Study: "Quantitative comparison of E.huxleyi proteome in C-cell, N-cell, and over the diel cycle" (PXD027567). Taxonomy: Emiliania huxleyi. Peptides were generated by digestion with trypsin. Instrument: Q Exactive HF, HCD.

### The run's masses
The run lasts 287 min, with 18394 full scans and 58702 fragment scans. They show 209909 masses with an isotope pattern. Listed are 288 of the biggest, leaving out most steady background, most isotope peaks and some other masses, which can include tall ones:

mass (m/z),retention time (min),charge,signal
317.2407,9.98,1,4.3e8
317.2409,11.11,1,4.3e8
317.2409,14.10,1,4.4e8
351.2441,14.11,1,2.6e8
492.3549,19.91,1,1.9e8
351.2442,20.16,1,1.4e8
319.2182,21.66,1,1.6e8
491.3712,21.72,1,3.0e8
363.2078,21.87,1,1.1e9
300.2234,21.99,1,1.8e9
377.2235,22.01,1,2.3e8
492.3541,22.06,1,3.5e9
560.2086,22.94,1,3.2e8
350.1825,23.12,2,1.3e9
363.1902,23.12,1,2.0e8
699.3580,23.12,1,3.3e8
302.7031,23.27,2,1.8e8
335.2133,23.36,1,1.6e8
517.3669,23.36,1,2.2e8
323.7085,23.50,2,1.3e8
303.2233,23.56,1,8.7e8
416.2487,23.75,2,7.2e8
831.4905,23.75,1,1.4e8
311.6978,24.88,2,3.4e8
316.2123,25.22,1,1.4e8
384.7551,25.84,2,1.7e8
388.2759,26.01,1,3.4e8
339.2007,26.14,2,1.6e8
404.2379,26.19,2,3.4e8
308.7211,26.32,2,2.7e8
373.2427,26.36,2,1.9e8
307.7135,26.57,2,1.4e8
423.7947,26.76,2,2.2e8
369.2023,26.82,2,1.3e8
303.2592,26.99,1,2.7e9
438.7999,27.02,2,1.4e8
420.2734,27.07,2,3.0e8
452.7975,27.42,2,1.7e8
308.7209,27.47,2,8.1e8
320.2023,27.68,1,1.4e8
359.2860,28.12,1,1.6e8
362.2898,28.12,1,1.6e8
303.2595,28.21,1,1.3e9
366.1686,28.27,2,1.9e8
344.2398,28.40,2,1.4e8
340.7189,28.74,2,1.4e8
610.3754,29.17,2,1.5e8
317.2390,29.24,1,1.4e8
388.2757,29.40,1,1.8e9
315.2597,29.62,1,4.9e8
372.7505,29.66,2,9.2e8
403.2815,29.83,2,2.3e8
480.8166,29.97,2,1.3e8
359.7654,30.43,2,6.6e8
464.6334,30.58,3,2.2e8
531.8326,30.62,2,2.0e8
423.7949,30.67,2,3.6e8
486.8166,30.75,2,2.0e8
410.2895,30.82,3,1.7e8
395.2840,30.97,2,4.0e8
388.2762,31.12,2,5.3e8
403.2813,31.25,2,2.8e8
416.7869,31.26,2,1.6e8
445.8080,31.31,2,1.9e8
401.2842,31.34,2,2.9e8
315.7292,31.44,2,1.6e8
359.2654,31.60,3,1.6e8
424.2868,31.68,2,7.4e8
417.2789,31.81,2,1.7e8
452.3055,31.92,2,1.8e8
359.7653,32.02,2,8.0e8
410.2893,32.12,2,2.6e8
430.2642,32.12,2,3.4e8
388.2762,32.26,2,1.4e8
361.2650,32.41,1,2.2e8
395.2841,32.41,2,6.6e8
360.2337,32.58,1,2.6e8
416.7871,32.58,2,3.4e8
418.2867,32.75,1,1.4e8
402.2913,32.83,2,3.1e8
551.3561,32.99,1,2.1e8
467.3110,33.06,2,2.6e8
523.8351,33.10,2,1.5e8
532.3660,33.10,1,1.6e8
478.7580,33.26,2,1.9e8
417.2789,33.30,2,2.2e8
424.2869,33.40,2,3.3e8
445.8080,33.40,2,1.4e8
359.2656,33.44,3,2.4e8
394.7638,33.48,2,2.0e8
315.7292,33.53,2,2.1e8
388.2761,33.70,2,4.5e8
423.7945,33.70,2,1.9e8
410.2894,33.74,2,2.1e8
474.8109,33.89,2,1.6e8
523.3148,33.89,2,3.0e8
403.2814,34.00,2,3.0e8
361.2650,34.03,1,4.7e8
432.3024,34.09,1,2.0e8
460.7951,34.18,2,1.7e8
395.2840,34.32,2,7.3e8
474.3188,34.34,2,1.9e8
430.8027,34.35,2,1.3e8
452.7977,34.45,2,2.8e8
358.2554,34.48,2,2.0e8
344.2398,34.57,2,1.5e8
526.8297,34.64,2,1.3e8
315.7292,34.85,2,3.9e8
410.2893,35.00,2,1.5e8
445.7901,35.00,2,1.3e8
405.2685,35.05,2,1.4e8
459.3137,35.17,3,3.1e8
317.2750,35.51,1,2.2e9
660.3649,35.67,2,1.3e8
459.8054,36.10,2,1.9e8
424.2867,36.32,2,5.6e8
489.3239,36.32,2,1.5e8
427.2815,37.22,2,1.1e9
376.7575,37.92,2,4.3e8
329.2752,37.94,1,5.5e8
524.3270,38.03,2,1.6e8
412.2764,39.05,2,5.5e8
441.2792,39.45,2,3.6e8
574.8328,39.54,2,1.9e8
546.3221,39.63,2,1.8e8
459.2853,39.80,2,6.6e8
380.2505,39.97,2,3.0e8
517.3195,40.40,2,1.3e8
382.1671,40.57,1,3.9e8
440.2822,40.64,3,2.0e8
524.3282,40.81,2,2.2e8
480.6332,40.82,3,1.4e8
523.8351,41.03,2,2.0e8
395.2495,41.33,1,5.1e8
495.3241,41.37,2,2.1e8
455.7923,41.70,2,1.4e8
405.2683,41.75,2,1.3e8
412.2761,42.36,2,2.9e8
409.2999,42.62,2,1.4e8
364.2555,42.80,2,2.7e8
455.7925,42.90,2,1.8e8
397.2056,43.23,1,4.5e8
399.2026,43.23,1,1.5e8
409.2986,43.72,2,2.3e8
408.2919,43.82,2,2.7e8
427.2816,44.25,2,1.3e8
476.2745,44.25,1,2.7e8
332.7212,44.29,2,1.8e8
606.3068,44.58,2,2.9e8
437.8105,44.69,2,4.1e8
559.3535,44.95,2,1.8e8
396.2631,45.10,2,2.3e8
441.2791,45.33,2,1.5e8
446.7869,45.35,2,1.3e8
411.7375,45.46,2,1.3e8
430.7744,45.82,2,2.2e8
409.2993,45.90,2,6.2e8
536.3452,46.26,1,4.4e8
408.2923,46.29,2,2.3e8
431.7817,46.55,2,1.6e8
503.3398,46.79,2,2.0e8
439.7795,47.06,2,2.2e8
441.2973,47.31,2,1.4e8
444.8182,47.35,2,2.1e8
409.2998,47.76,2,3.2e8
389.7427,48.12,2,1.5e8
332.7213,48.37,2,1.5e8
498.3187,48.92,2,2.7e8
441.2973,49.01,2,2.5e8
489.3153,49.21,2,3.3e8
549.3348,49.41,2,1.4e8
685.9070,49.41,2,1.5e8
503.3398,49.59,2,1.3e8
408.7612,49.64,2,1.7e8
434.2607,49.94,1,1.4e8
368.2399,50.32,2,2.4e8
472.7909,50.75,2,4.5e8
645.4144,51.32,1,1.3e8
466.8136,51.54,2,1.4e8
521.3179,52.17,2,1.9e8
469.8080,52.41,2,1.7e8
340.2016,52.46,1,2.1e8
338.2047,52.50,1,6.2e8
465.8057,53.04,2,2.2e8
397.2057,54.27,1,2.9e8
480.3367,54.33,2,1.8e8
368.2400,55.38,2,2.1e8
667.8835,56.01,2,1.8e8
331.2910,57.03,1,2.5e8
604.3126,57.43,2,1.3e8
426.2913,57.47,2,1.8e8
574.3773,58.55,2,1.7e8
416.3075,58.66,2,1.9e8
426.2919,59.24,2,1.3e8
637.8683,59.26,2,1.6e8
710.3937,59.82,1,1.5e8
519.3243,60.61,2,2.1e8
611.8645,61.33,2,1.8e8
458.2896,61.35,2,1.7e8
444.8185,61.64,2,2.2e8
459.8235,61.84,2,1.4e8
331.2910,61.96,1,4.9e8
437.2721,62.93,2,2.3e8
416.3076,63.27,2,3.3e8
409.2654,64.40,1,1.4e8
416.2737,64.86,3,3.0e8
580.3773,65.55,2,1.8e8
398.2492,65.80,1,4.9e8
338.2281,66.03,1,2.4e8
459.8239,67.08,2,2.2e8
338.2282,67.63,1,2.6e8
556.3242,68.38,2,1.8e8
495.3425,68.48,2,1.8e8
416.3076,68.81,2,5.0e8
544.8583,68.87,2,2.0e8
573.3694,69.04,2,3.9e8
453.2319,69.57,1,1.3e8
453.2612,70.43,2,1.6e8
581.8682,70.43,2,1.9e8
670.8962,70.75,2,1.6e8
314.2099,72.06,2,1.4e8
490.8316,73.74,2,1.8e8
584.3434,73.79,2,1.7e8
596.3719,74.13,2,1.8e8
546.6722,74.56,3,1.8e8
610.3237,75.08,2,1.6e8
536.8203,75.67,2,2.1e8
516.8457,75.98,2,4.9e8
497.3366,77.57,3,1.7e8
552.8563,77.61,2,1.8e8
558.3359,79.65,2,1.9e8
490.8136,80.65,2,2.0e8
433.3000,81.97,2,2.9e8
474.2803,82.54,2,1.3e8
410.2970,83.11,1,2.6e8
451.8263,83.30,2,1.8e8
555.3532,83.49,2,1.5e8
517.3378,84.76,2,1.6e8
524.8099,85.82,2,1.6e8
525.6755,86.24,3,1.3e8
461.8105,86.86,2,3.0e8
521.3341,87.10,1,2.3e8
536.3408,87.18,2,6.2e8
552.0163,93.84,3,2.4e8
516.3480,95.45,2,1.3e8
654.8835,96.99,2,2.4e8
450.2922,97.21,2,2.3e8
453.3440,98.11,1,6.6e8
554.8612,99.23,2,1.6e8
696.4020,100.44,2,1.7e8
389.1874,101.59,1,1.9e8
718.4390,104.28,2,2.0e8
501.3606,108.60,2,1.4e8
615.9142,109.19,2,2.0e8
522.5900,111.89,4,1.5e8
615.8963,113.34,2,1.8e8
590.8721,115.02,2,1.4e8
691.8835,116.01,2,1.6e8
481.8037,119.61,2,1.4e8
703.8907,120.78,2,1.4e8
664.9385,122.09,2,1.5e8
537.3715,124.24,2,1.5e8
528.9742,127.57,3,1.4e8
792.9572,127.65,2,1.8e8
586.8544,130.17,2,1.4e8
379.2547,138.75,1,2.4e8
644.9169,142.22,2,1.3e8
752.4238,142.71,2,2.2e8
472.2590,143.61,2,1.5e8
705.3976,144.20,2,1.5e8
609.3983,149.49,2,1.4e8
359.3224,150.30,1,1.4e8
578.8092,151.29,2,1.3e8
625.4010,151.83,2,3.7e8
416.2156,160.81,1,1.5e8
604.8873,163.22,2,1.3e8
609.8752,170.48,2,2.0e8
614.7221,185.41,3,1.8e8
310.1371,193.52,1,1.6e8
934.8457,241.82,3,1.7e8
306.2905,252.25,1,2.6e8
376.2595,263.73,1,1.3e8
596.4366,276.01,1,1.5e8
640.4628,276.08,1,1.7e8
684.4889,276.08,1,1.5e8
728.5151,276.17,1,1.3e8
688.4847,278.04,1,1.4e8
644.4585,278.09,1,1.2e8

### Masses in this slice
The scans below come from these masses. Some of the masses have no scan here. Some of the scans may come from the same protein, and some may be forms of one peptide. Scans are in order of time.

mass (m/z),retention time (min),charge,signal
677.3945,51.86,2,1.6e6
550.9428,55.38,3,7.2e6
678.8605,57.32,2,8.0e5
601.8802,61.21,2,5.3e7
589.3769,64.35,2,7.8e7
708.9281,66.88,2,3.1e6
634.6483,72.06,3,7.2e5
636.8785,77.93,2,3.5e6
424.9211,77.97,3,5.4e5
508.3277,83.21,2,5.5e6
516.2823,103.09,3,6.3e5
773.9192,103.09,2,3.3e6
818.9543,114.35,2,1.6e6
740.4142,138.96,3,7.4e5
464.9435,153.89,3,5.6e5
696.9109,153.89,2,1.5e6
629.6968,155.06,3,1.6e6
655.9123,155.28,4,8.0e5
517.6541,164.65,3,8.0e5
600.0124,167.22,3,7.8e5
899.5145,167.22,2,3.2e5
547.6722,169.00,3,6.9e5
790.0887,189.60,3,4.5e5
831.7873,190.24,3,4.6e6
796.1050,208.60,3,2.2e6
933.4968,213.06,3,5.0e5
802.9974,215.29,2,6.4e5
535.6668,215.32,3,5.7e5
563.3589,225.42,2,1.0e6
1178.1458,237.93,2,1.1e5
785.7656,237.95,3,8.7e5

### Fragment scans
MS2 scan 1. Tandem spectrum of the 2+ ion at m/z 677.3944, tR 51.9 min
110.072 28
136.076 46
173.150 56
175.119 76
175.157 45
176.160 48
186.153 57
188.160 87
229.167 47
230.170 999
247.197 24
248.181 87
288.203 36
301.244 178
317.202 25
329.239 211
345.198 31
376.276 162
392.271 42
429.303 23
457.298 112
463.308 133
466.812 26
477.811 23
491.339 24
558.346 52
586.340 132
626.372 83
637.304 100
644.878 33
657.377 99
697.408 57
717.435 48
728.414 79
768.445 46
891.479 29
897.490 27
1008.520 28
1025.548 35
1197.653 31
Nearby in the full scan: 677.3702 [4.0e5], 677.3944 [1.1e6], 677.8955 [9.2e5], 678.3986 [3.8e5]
Best hit: [TMT6plex]-VQEAAYSK[TMT6plex]
Conf.: near certain
Source protein: W2 domain-containing protein (EHUX00137_LOCUS37966, A0A7S3TGD8)
Peak annotations:
136.076 imm(Y)
230.170 whole tag
301.244 a1
329.239 b1
376.276 y1
429.303 a2
457.298 b2
463.308 y2
558.346 a3
586.340 b3
626.372 y3
657.377 b4
697.408 y4
728.414 b5
768.445 y5
891.479 b6
897.490 y6
1008.520 y7-NH3
1025.548 y7

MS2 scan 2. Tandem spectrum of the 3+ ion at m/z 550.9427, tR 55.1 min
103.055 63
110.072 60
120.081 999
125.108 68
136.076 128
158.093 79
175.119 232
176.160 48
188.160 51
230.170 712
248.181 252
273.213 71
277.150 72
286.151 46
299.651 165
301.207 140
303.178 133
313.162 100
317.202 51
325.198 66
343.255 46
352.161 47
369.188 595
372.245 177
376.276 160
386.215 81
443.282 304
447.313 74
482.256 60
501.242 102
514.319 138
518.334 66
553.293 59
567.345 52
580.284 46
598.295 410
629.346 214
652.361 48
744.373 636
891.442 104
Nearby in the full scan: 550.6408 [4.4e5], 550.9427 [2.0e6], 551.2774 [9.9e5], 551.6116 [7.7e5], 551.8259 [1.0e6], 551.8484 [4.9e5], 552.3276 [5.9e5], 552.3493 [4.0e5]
Best hit: unknown

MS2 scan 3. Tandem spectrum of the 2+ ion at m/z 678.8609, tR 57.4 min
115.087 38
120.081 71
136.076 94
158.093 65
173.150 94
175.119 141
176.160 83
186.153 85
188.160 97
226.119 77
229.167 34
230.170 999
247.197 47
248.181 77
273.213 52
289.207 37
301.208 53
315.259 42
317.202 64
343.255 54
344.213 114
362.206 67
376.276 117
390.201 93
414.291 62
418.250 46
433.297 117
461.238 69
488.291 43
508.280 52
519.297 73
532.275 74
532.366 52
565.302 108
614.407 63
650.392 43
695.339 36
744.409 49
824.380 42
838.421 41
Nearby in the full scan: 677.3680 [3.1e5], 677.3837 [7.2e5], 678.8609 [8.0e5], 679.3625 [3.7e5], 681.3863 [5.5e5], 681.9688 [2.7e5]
Best hit: [TMT6plex]-STTPQYAGFR
Conf.: near certain
Source protein: NADH:ubiquinone oxidoreductase intermediate-associated protein 30 domain-containing protein (EHUX00137_LOCUS39654, A0A7S3TJK0)
Peak annotations:
120.081 imm(F)
136.076 imm(Y)
158.093 y1-NH3
175.119 y1
230.170 whole tag
289.207 a1
317.202 b1
418.250 b2
519.297 b3
744.409 b5
838.421 y7

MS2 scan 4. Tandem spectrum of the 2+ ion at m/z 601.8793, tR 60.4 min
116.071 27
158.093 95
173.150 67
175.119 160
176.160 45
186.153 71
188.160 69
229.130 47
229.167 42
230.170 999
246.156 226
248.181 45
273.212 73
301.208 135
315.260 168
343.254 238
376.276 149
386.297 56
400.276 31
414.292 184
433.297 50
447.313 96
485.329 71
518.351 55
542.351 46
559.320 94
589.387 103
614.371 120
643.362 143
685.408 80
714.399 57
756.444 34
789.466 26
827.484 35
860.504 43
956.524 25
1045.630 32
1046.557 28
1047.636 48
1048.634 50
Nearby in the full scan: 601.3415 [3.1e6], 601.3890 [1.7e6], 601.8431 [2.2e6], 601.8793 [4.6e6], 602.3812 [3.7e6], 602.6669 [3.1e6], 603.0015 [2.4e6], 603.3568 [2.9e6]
Best hit: [TMT6plex]-LAEAAAAK[TMT6plex]
Conf.: toss-up
Other contenders: [TMT6plex]-IAEAAAAK[TMT6plex] - toss-up
Leucine and isoleucine cannot be told apart here.
Source protein: Uncharacterized protein (EMIHUDRAFT_110608, R1FA44)
Peak annotations, taking the likeliest candidate:
230.170 whole tag
315.260 a1
343.254 b1
376.276 y1
386.297 a2
414.292 b2
447.313 y2
518.351 y3
589.387 y4
614.371 b4
685.408 b5
756.444 b6
789.466 y6
827.484 b7
860.504 y7

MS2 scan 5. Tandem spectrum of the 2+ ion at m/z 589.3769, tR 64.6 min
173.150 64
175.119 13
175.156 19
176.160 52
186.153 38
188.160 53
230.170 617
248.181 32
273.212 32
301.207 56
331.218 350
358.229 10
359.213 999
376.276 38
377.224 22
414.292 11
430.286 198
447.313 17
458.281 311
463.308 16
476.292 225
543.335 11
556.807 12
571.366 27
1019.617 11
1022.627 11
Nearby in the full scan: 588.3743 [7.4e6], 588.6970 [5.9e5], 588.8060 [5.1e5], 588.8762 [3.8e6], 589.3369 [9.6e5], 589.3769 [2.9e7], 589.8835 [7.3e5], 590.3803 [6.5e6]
Best hit: unassigned

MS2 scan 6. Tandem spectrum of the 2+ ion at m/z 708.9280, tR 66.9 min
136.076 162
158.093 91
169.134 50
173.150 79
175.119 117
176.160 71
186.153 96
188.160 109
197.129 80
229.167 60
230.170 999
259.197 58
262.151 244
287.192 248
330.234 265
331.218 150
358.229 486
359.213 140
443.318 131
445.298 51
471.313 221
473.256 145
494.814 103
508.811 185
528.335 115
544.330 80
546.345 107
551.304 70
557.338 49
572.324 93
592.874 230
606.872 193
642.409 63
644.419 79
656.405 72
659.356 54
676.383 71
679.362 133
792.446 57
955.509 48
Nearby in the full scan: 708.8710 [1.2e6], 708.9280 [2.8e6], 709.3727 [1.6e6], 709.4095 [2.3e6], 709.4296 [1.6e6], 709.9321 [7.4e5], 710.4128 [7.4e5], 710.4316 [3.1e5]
Best hit: unknown

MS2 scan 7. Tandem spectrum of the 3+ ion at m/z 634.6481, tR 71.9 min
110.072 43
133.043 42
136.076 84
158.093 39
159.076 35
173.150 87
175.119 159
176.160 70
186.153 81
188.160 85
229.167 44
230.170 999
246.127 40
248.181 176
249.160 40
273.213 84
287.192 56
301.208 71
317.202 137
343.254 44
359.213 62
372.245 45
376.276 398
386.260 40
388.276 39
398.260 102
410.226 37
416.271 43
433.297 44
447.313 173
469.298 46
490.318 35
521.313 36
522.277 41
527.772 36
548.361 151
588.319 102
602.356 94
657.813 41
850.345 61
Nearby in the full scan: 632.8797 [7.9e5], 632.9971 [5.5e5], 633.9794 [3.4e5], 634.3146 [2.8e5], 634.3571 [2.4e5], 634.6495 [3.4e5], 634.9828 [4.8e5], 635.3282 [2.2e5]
Best hit: [TMT6plex]-EC[Carbamidomethyl]SEDASAC[Carbamidomethyl]LTAK[TMT6plex] selected as M+2
Conf.: very likely
Source protein: NADH:ubiquinone oxidoreductase intermediate-associated protein 30 domain-containing protein (EHUX00137_LOCUS39654, A0A7S3TJK0)
Peak annotations:
133.043 imm(C(cam))
230.170 whole tag
359.213 b1
376.276 y1
447.313 y2
548.361 y3
850.345 b5

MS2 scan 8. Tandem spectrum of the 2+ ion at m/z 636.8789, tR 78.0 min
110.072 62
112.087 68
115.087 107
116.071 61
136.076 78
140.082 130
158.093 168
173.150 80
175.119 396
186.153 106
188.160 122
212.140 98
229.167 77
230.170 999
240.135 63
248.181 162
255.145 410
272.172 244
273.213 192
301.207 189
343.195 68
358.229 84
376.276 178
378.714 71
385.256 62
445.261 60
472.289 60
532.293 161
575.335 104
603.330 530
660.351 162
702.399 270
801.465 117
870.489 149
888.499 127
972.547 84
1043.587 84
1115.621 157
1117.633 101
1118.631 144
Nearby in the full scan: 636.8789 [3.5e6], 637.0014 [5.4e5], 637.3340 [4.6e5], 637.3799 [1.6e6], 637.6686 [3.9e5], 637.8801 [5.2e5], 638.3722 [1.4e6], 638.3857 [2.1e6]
Best hit: [TMT6plex]-AGSSAVVSLPR
Conf.: near certain
Source protein: Cytosol aminopeptidase domain-containing protein (EHUX00137_LOCUS10068, A0A7S3RYR3)
Peak annotations:
112.087 imm(R-NH3)
158.093 y1-NH3
175.119 y1
230.170 whole tag
255.145 y2-NH3
272.172 y2
273.213 a1
301.207 b1
358.229 b2
385.256 y3
445.261 b3
472.289 y4
532.293 b4
575.335 a5
603.330 b5
702.399 b6
801.465 b7
870.489 b8-H2O
888.499 b8
972.547 y10

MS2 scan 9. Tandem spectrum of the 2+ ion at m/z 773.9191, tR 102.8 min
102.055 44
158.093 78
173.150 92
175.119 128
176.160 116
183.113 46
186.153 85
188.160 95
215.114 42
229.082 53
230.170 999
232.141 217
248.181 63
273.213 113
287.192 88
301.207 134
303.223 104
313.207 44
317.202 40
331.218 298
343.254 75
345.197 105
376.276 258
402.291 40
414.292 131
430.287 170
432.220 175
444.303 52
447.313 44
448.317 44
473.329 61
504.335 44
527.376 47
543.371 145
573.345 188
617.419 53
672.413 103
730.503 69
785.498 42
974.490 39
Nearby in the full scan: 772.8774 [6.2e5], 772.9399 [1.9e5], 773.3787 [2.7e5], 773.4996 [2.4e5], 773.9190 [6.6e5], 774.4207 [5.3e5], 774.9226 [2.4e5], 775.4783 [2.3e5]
Best hit: [TMT6plex]-TIEVLNTDAEGR
Conf.: near certain
Source protein: Cytosol aminopeptidase domain-containing protein (EHUX00137_LOCUS10068, A0A7S3RYR3)
Peak annotations:
102.055 imm(E)
158.093 y1-NH3
175.119 y1
215.114 y2-NH3
230.170 whole tag
232.141 y2
303.223 a1
331.218 b1
432.220 y4
444.303 b2
573.345 b3
672.413 b4
785.498 b5
974.490 y9

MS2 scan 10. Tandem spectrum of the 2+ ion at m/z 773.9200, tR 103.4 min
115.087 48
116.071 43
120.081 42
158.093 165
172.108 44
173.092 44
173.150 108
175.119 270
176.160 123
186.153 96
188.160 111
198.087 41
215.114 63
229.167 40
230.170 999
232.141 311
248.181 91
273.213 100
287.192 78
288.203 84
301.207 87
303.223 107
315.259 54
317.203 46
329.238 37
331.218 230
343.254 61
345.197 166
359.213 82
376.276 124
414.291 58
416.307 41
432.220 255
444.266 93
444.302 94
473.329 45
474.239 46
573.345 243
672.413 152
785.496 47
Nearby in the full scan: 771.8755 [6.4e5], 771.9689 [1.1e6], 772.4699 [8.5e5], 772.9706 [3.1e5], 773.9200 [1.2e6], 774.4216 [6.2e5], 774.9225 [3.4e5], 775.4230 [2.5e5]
The same precursor as scan 9. Recurring here: scan 9's b1, b2, b3, b4, b5, y1, y2 and y4.
Best hit: [TMT6plex]-TIEVLNTDAEGR
Conf.: near certain
Source protein: Cytosol aminopeptidase domain-containing protein (EHUX00137_LOCUS10068, A0A7S3RYR3)
Peak annotations:
158.093 y1-NH3
175.119 y1
215.114 y2-NH3
230.170 whole tag
232.141 y2
303.223 a1
331.218 b1
416.307 a2
432.220 y4
444.302 b2
573.345 b3
672.413 b4
785.496 b5

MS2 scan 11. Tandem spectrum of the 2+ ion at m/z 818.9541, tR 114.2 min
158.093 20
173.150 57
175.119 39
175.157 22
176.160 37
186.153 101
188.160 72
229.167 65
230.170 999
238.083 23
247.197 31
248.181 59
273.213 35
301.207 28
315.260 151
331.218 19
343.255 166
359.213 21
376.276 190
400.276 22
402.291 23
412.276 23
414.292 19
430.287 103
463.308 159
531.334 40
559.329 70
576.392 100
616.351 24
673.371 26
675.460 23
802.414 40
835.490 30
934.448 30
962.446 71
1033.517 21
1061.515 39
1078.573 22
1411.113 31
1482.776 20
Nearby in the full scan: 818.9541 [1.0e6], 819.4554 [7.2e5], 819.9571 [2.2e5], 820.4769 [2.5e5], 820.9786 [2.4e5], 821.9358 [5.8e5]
Best hit: [TMT6plex]-LSEGGEC[Carbamidomethyl]VLSK[TMT6plex]
Conf.: near certain
Source protein: Uncharacterized protein (EMIHUDRAFT_241609, R1E2T8)
Peak annotations:
230.170 whole tag
315.260 a1
343.255 b1
376.276 y1
402.291 a2
412.276 b2-H2O
430.287 b2
463.308 y2
531.334 a3
559.329 b3
576.392 y3
616.351 b4
673.371 b5
675.460 y4
802.414 b6
835.490 y5
934.448 a7
962.446 b7
1033.517 a8
1061.515 b8
1078.573 y8

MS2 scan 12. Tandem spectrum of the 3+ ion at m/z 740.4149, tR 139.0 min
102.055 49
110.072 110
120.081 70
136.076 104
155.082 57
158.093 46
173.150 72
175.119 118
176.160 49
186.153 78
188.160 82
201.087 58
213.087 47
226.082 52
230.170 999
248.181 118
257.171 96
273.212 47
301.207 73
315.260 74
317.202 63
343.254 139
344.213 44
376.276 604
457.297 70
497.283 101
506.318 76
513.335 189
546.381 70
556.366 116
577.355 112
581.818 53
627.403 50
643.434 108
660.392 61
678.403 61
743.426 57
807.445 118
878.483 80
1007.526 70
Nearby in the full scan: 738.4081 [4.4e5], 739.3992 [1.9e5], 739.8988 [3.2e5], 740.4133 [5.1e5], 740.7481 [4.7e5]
Best hit: [TMT6plex]-LYATEAENLQITEHK[TMT6plex] selected as M+1
Conf.: near certain
Source protein: ER membrane protein complex subunit 3 (EMIHUDRAFT_432867, R1BJ55)
Peak annotations:
102.055 imm(E)
110.072 imm(H)
136.076 imm(Y)
201.087 int(EA)
230.170 whole tag
257.171 y2^2
315.260 a1
343.254 b1
376.276 y1
506.318 b2
513.335 y2
577.355 b3
660.392 b4-H2O
678.403 b4
743.426 y4
807.445 b5
878.483 b6
1007.526 b7

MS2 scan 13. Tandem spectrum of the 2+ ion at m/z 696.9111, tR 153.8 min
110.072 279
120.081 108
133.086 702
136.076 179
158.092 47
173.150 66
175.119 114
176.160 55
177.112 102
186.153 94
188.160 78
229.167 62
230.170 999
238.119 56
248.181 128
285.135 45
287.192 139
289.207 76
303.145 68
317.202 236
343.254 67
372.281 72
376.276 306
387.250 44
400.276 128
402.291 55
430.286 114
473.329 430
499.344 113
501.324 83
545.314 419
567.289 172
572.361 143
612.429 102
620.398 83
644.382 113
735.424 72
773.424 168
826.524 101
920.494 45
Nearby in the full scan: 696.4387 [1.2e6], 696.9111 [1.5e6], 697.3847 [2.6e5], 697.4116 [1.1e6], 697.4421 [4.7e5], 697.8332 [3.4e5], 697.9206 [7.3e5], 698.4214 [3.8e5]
Best hit: [TMT6plex]-SIDVEFPK[TMT6plex]
Conf.: near certain
Source protein: Uncharacterized protein (EMIHUDRAFT_225959, R1FU56)
Peak annotations:
120.081 imm(F)
230.170 whole tag
289.207 a1
317.202 b1
376.276 y1
402.291 a2
430.286 b2
473.329 y2
545.314 b3
620.398 y3
644.382 b4
773.424 b5
920.494 b6

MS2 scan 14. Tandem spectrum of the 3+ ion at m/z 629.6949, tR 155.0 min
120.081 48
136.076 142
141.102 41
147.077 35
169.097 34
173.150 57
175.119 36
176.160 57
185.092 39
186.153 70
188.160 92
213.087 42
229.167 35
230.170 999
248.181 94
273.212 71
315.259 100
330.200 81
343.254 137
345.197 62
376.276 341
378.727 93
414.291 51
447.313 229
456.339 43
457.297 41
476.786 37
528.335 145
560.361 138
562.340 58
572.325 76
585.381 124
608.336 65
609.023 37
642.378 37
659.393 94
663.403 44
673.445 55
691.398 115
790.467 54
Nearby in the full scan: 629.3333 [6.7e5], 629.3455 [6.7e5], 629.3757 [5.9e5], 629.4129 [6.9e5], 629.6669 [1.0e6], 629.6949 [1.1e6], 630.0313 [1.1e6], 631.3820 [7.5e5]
Best hit: [TMT6plex]-LANYVLNNPPDAK[TMT6plex]
Conf.: near certain
Source protein: W2 domain-containing protein (EHUX00137_LOCUS37966, A0A7S3TGD8)
Peak annotations:
136.076 imm(Y)
185.092 int(PD-CO)
213.087 int(PD)
230.170 whole tag
315.259 a1
330.200 y4^2
343.254 b1
376.276 y1
378.727 y5^2
414.291 b2
447.313 y2
528.335 b3
562.340 y3
659.393 y4
663.403 a4
691.398 b4
790.467 b5

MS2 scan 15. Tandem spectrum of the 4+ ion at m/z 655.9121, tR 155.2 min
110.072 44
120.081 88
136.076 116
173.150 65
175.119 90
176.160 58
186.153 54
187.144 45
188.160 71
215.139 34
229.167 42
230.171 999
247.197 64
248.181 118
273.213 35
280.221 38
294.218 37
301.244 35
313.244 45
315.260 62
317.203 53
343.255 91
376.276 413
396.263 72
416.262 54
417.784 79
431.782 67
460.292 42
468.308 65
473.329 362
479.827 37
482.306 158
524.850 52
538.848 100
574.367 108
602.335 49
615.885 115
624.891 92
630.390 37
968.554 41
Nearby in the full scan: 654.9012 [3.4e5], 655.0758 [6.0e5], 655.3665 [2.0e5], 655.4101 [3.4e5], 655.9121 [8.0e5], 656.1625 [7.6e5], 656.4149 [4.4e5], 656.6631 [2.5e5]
Best hit: [TMT6plex]-K[TMT6plex]FGATLATLATEQK[TMT6plex]PK[TMT6plex]
Conf.: near certain
Source protein: Cytosol aminopeptidase domain-containing protein (EHUX00137_LOCUS10068, A0A7S3RYR3)
Peak annotations:
120.081 imm(F)
230.171 whole tag
294.218 b1^2
376.276 y1
396.263 b3^2
431.782 b4^2
473.329 y2
479.827 y4^2
482.306 b5^2
538.848 b6^2
574.367 b7^2
615.885 b8-H2O^2
624.891 b8^2
630.390 y7^2

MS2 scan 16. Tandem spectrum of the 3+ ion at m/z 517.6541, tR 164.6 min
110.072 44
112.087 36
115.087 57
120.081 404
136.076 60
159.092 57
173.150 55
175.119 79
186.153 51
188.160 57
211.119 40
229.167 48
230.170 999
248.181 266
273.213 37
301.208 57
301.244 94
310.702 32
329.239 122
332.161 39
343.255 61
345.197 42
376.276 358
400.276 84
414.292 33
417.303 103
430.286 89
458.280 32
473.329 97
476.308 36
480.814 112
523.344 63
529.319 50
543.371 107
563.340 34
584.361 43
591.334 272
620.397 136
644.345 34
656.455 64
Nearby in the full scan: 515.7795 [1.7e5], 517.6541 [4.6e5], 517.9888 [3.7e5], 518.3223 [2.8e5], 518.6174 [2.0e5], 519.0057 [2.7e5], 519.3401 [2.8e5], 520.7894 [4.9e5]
Best hit: [TMT6plex]-VFDIARPFK[TMT6plex]
Conf.: near certain
Source protein: Nuclear pore localisation protein NPL4 C-terminal domain-containing protein (EHUX00137_LOCUS24989, A0A7S3SQQ3)
Peak annotations:
112.087 imm(R-NH3)
120.081 imm(F)
230.170 whole tag
301.244 a1
310.702 y3^2
329.239 b1
376.276 y1
476.308 b2
480.814 y6^2
523.344 y2
529.319 y7-H2O^2
563.340 a3
591.334 b3
620.397 y3

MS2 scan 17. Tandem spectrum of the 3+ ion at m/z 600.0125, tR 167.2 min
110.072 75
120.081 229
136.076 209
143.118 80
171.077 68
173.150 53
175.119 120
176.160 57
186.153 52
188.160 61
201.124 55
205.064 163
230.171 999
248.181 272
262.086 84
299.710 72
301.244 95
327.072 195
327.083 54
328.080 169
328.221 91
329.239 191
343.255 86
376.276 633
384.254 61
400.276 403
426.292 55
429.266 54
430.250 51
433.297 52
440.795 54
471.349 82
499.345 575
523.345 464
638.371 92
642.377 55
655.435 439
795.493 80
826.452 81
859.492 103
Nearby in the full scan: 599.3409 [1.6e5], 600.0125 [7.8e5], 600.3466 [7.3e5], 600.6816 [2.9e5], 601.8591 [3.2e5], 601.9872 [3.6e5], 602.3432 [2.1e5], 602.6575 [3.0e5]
Best hit: [TMT6plex]-VAVVGM[Oxidation]GLSTDFK[TMT6plex]
Conf.: near certain
Source protein: Cytosol aminopeptidase domain-containing protein (EHUX00137_LOCUS10068, A0A7S3RYR3)
Peak annotations:
120.081 imm(F)
201.124 int(LS)
205.064 int(GM[Oxidation])
230.171 whole tag
262.086 int(GM[Oxidation]G)
301.244 a1
329.239 b1
376.276 y1
400.276 b2
471.349 a3
499.345 b3
523.345 y2
638.371 y3
655.435 b5
795.493 b7-CH4SO
826.452 y5
859.492 b7

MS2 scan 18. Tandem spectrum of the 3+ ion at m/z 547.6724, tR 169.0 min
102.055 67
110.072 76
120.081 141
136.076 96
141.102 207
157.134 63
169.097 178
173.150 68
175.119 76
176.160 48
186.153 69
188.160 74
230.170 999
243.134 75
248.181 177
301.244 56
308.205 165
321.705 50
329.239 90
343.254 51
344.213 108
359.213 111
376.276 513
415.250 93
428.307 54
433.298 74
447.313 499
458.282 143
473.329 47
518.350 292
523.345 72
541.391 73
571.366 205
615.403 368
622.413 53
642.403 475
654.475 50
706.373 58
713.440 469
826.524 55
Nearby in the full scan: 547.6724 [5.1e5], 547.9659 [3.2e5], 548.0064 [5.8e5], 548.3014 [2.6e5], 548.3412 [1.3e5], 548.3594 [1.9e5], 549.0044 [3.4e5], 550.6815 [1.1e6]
Best hit: [TMT6plex]-EVLAALEAPAAK[TMT6plex]
Conf.: near certain
Source protein: Sulfotransferase domain-containing protein (EMIHUDRAFT_224702, R1FGY2)
Peak annotations:
102.055 imm(E)
141.102 int(AP-CO)
169.097 int(AP)
230.170 whole tag
243.134 int(LE)
308.205 y4^2
359.213 b1
376.276 y1
447.313 y2
458.282 b2
518.350 y3
571.366 b3
615.403 y4
642.403 b4
713.440 b5
826.524 b6

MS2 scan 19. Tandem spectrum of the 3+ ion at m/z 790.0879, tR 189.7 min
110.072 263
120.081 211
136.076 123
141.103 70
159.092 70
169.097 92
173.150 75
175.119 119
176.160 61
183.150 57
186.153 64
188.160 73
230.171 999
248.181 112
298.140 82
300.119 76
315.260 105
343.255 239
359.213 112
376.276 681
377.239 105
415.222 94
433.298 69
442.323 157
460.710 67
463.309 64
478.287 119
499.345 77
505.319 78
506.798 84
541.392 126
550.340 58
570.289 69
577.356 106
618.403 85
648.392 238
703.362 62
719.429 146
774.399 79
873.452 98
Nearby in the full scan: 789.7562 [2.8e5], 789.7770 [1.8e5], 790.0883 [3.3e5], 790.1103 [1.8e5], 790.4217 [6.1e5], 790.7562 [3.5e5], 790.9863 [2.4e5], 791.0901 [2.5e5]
Best hit: [TMT6plex]-ESAWAHLDIAGPVWNDK[TMT6plex] selected as M+1
Conf.: toss-up
Other contenders: [TMT6plex]-ESAWAHLDIAGPVWN[Deamidated]DK[TMT6plex] - long shot
The extra dalton could be deamidation or an isotope peak.
Source protein: Cytosol aminopeptidase domain-containing protein (EHUX00137_LOCUS10068, A0A7S3RYR3), if the peptide is right
Peak annotations, taking the likeliest candidate:
110.072 imm(H)
159.092 imm(W)
230.171 whole tag
359.213 b1
376.276 y1
570.289 b8^2
703.362 b4
774.399 b5

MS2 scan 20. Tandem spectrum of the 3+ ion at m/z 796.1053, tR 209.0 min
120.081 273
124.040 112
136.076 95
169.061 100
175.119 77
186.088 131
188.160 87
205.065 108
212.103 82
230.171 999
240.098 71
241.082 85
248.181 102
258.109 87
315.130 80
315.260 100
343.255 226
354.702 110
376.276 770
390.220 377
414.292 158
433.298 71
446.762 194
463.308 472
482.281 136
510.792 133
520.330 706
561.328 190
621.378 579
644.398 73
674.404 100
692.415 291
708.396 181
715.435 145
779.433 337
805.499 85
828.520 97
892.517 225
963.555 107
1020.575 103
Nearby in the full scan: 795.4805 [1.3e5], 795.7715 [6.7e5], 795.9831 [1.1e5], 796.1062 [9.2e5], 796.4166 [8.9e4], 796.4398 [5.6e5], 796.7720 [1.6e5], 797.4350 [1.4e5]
Best hit: no reliable match
Several fragments fit a peptide of similar m/z: [TMT6plex]-LAM[Oxidation]FAIAGM[Oxidation]VGQELATGSK[TMT6plex]/3 at m/z 795.77, with y1 376.276, b2 414.292, y2 463.308, y3 520.330, b3 561.328, y4 621.378, y5 692.415, b4 708.396, b5 779.433, y6 805.499, b6 892.517, b7 963.555, b8 1020.575

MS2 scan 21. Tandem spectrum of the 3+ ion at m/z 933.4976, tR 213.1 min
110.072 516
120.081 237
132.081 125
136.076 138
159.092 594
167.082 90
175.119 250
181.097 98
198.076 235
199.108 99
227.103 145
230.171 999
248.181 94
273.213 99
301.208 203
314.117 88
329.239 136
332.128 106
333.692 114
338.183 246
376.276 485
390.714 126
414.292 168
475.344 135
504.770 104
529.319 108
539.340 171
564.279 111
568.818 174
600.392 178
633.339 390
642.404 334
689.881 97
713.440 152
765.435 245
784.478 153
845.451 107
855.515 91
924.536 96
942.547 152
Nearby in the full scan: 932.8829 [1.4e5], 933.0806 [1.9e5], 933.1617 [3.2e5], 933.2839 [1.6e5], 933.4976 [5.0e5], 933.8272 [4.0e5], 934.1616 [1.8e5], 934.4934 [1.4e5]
Best hit: [TMT6plex]-ALLDAAASHGELLWQM[Oxidation]PLAPEYR selected as M+1
Conf.: very likely
Source protein: Cytosol aminopeptidase domain-containing protein (EHUX00137_LOCUS10068, A0A7S3RYR3)
Peak annotations:
110.072 imm(H)
136.076 imm(Y)
159.092 imm(W)
175.119 y1
199.108 int(PE-CO)
227.103 int(PE)
230.171 whole tag
273.213 a1
301.208 b1
338.183 y2
414.292 b2
564.279 y4
568.818 b10^2
633.339 b11^2
642.404 b4
689.881 b12^2
713.440 b5
784.478 b6
845.451 y7
855.515 b7
924.536 b8-H2O
942.547 b8

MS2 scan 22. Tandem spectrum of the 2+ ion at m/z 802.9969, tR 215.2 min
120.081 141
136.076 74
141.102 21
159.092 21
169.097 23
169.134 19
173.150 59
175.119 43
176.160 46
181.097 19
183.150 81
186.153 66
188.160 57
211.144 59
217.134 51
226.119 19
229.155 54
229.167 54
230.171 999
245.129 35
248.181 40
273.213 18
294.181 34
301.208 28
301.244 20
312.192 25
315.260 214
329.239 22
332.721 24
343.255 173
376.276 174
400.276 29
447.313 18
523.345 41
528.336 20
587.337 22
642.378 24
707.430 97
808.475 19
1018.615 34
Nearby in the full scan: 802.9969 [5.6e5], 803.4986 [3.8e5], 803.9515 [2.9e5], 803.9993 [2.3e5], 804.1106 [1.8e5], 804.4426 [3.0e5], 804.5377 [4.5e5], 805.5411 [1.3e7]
Best hit: [TMT6plex]-IPFPLTPSFK[TMT6plex]
Conf.: near certain
Source protein: ER membrane protein complex subunit 3 (EMIHUDRAFT_432867, R1BJ55)
Peak annotations:
120.081 imm(F)
230.171 whole tag
294.181 int(PLT-H2O)
312.192 int(PLT)
315.260 a1
343.255 b1
376.276 y1
523.345 y2
707.430 y4
808.475 y5
1018.615 y7

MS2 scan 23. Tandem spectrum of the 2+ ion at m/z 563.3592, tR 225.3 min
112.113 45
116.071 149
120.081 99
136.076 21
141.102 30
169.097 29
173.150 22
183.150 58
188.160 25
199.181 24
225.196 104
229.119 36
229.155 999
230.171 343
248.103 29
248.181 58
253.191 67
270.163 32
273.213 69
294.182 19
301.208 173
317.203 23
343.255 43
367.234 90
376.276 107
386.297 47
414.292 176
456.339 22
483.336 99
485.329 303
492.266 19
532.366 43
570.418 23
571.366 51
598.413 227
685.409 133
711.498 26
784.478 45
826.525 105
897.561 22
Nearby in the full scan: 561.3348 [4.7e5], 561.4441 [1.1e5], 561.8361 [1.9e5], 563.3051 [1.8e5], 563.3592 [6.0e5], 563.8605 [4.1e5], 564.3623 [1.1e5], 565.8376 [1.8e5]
Best hit: [TMT6plex]-LIDNVLLP
Conf.: very likely
Source protein: Pantoate--beta-alanine ligase (EHUX00137_LOCUS13461, A0A7S3W8A3)
Peak annotations:
116.071 y1
229.155 y2
230.171 whole tag
343.255 b1
456.339 b2
571.366 b3
685.409 b4
784.478 b5
897.561 b6

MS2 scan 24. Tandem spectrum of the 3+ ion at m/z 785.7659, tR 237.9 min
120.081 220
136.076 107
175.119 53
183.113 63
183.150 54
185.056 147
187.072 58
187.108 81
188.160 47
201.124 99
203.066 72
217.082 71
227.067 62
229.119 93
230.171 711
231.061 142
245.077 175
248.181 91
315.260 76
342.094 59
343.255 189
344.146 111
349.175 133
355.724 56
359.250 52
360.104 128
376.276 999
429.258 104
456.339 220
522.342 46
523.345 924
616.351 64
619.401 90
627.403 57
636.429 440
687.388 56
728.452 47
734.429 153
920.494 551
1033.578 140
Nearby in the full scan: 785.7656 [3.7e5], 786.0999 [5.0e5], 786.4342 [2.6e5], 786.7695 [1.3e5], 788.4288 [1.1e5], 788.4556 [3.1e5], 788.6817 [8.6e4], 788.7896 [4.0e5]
Best hit: [TMT6plex]-LLYDADILDDEDVLFK[TMT6plex]
Conf.: near certain
Source protein: W2 domain-containing protein (EHUX00137_LOCUS37966, A0A7S3TGD8)
Peak annotations:
120.081 imm(F)
136.076 imm(Y)
187.072 int(DA)
201.124 int(DI-CO)
203.066 int(DD-CO)
217.082 int(DE-CO)
227.067 int(DE-H2O)
229.119 int(DI)
230.171 whole tag
231.061 int(DD)
245.077 int(DE)
315.260 a1
342.094 int(DDE-H2O)
343.255 b1
344.146 int(LDD)
359.250 y1-NH3
360.104 int(DDE)
376.276 y1
456.339 b2
523.345 y2
619.401 b3
636.429 y3
734.429 b4
920.494 b6
1033.578 b7

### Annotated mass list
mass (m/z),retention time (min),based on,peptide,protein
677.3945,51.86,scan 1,[TMT6plex]-VQEAAYSK[TMT6plex],W2 domain-containing protein (A0A7S3TGD8)
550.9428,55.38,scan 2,unknown,-
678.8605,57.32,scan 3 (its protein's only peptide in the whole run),[TMT6plex]-STTPQYAGFR,NADH:ubiquinone oxidoreductase intermediate-associated protein 30 domain-containing protein (A0A7S3TJK0) (rests on one peptide)
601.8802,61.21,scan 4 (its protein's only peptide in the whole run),[TMT6plex]-LAEAAAAK[TMT6plex] (I or L uncertain),Uncharacterized protein (R1FA44) (rests on one peptide)
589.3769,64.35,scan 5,unknown,-
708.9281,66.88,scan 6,unknown,-
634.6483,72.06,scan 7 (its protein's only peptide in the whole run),[TMT6plex]-EC[Carbamidomethyl]SEDASAC[Carbamidomethyl]LTAK[TMT6plex] selected as M+2,NADH:ubiquinone oxidoreductase intermediate-associated protein 30 domain-containing protein (A0A7S3TJK0) (rests on one peptide)
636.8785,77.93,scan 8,[TMT6plex]-AGSSAVVSLPR,Cytosol aminopeptidase domain-containing protein (A0A7S3RYR3)
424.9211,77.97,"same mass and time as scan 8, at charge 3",[TMT6plex]-AGSSAVVSLPR,Cytosol aminopeptidase domain-containing protein (A0A7S3RYR3)
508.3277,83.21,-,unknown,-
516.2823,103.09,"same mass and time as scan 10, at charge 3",[TMT6plex]-TIEVLNTDAEGR,Cytosol aminopeptidase domain-containing protein (A0A7S3RYR3)
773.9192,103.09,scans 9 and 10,[TMT6plex]-TIEVLNTDAEGR,Cytosol aminopeptidase domain-containing protein (A0A7S3RYR3)
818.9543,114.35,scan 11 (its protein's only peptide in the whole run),[TMT6plex]-LSEGGEC[Carbamidomethyl]VLSK[TMT6plex],Uncharacterized protein (R1E2T8) (rests on one peptide)
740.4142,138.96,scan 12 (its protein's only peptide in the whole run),[TMT6plex]-LYATEAENLQITEHK[TMT6plex] selected as M+1,ER membrane protein complex subunit 3 (R1BJ55) (rests on one peptide)
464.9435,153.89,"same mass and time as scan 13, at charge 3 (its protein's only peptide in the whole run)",[TMT6plex]-SIDVEFPK[TMT6plex],Uncharacterized protein (R1FU56) (rests on one peptide)
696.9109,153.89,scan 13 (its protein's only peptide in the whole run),[TMT6plex]-SIDVEFPK[TMT6plex],Uncharacterized protein (R1FU56) (rests on one peptide)
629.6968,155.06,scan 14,[TMT6plex]-LANYVLNNPPDAK[TMT6plex],W2 domain-containing protein (A0A7S3TGD8)
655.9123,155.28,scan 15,[TMT6plex]-K[TMT6plex]FGATLATLATEQK[TMT6plex]PK[TMT6plex],Cytosol aminopeptidase domain-containing protein (A0A7S3RYR3)
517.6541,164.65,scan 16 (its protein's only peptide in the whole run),[TMT6plex]-VFDIARPFK[TMT6plex],Nuclear pore localisation protein NPL4 C-terminal domain-containing protein (A0A7S3SQQ3) (rests on one peptide)
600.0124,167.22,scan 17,[TMT6plex]-VAVVGM[Oxidation]GLSTDFK[TMT6plex],Cytosol aminopeptidase domain-containing protein (A0A7S3RYR3)
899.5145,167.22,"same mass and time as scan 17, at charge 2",[TMT6plex]-VAVVGM[Oxidation]GLSTDFK[TMT6plex],Cytosol aminopeptidase domain-containing protein (A0A7S3RYR3)
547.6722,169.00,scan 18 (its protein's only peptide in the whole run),[TMT6plex]-EVLAALEAPAAK[TMT6plex],Sulfotransferase domain-containing protein (R1FGY2) (rests on one peptide)
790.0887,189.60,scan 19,[TMT6plex]-ESAWAHLDIAGPVWNDK[TMT6plex] selected as M+1 (only a guess),"Cytosol aminopeptidase domain-containing protein (A0A7S3RYR3), if the peptide is right"
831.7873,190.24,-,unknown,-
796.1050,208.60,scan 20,unknown,-
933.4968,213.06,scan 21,[TMT6plex]-ALLDAAASHGELLWQM[Oxidation]PLAPEYR selected as M+1,Cytosol aminopeptidase domain-containing protein (A0A7S3RYR3)
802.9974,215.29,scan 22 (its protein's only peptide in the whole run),[TMT6plex]-IPFPLTPSFK[TMT6plex],ER membrane protein complex subunit 3 (R1BJ55) (rests on one peptide)
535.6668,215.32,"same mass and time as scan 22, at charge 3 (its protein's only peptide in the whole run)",[TMT6plex]-IPFPLTPSFK[TMT6plex],ER membrane protein complex subunit 3 (R1BJ55) (rests on one peptide)
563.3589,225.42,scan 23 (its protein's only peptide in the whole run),[TMT6plex]-LIDNVLLP,Pantoate--beta-alanine ligase (A0A7S3W8A3) (rests on one peptide)
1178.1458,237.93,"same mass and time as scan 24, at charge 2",[TMT6plex]-LLYDADILDDEDVLFK[TMT6plex],W2 domain-containing protein (A0A7S3TGD8)
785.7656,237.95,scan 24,[TMT6plex]-LLYDADILDDEDVLFK[TMT6plex],W2 domain-containing protein (A0A7S3TGD8)

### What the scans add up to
- Scans 1, 14 and 24: 3 peptides of W2 domain-containing protein (EHUX00137_LOCUS37966, A0A7S3TGD8). These scans cover residues 175-187, 275-282 and 418-433 of its 438 residues.
- Scans 3 and 7: 2 peptides of NADH:ubiquinone oxidoreductase intermediate-associated protein 30 domain-containing protein (EHUX00137_LOCUS39654, A0A7S3TJK0). These scans cover residues 105-114 and 177-189 of its 430 residues.
- Scans 8, 9, 10, 15, 17 and 21: 5 peptides of Cytosol aminopeptidase domain-containing protein (EHUX00137_LOCUS10068, A0A7S3RYR3). These scans cover residues 140-150, 157-169, 175-190, 425-436 and 486-508 of its 579 residues. Scan 19 may belong here too.
- Scans 12 and 22: 2 peptides of ER membrane protein complex subunit 3 (EMIHUDRAFT_432867, R1BJ55). These scans cover residues 144-153 and 225-239 of its 267 residues.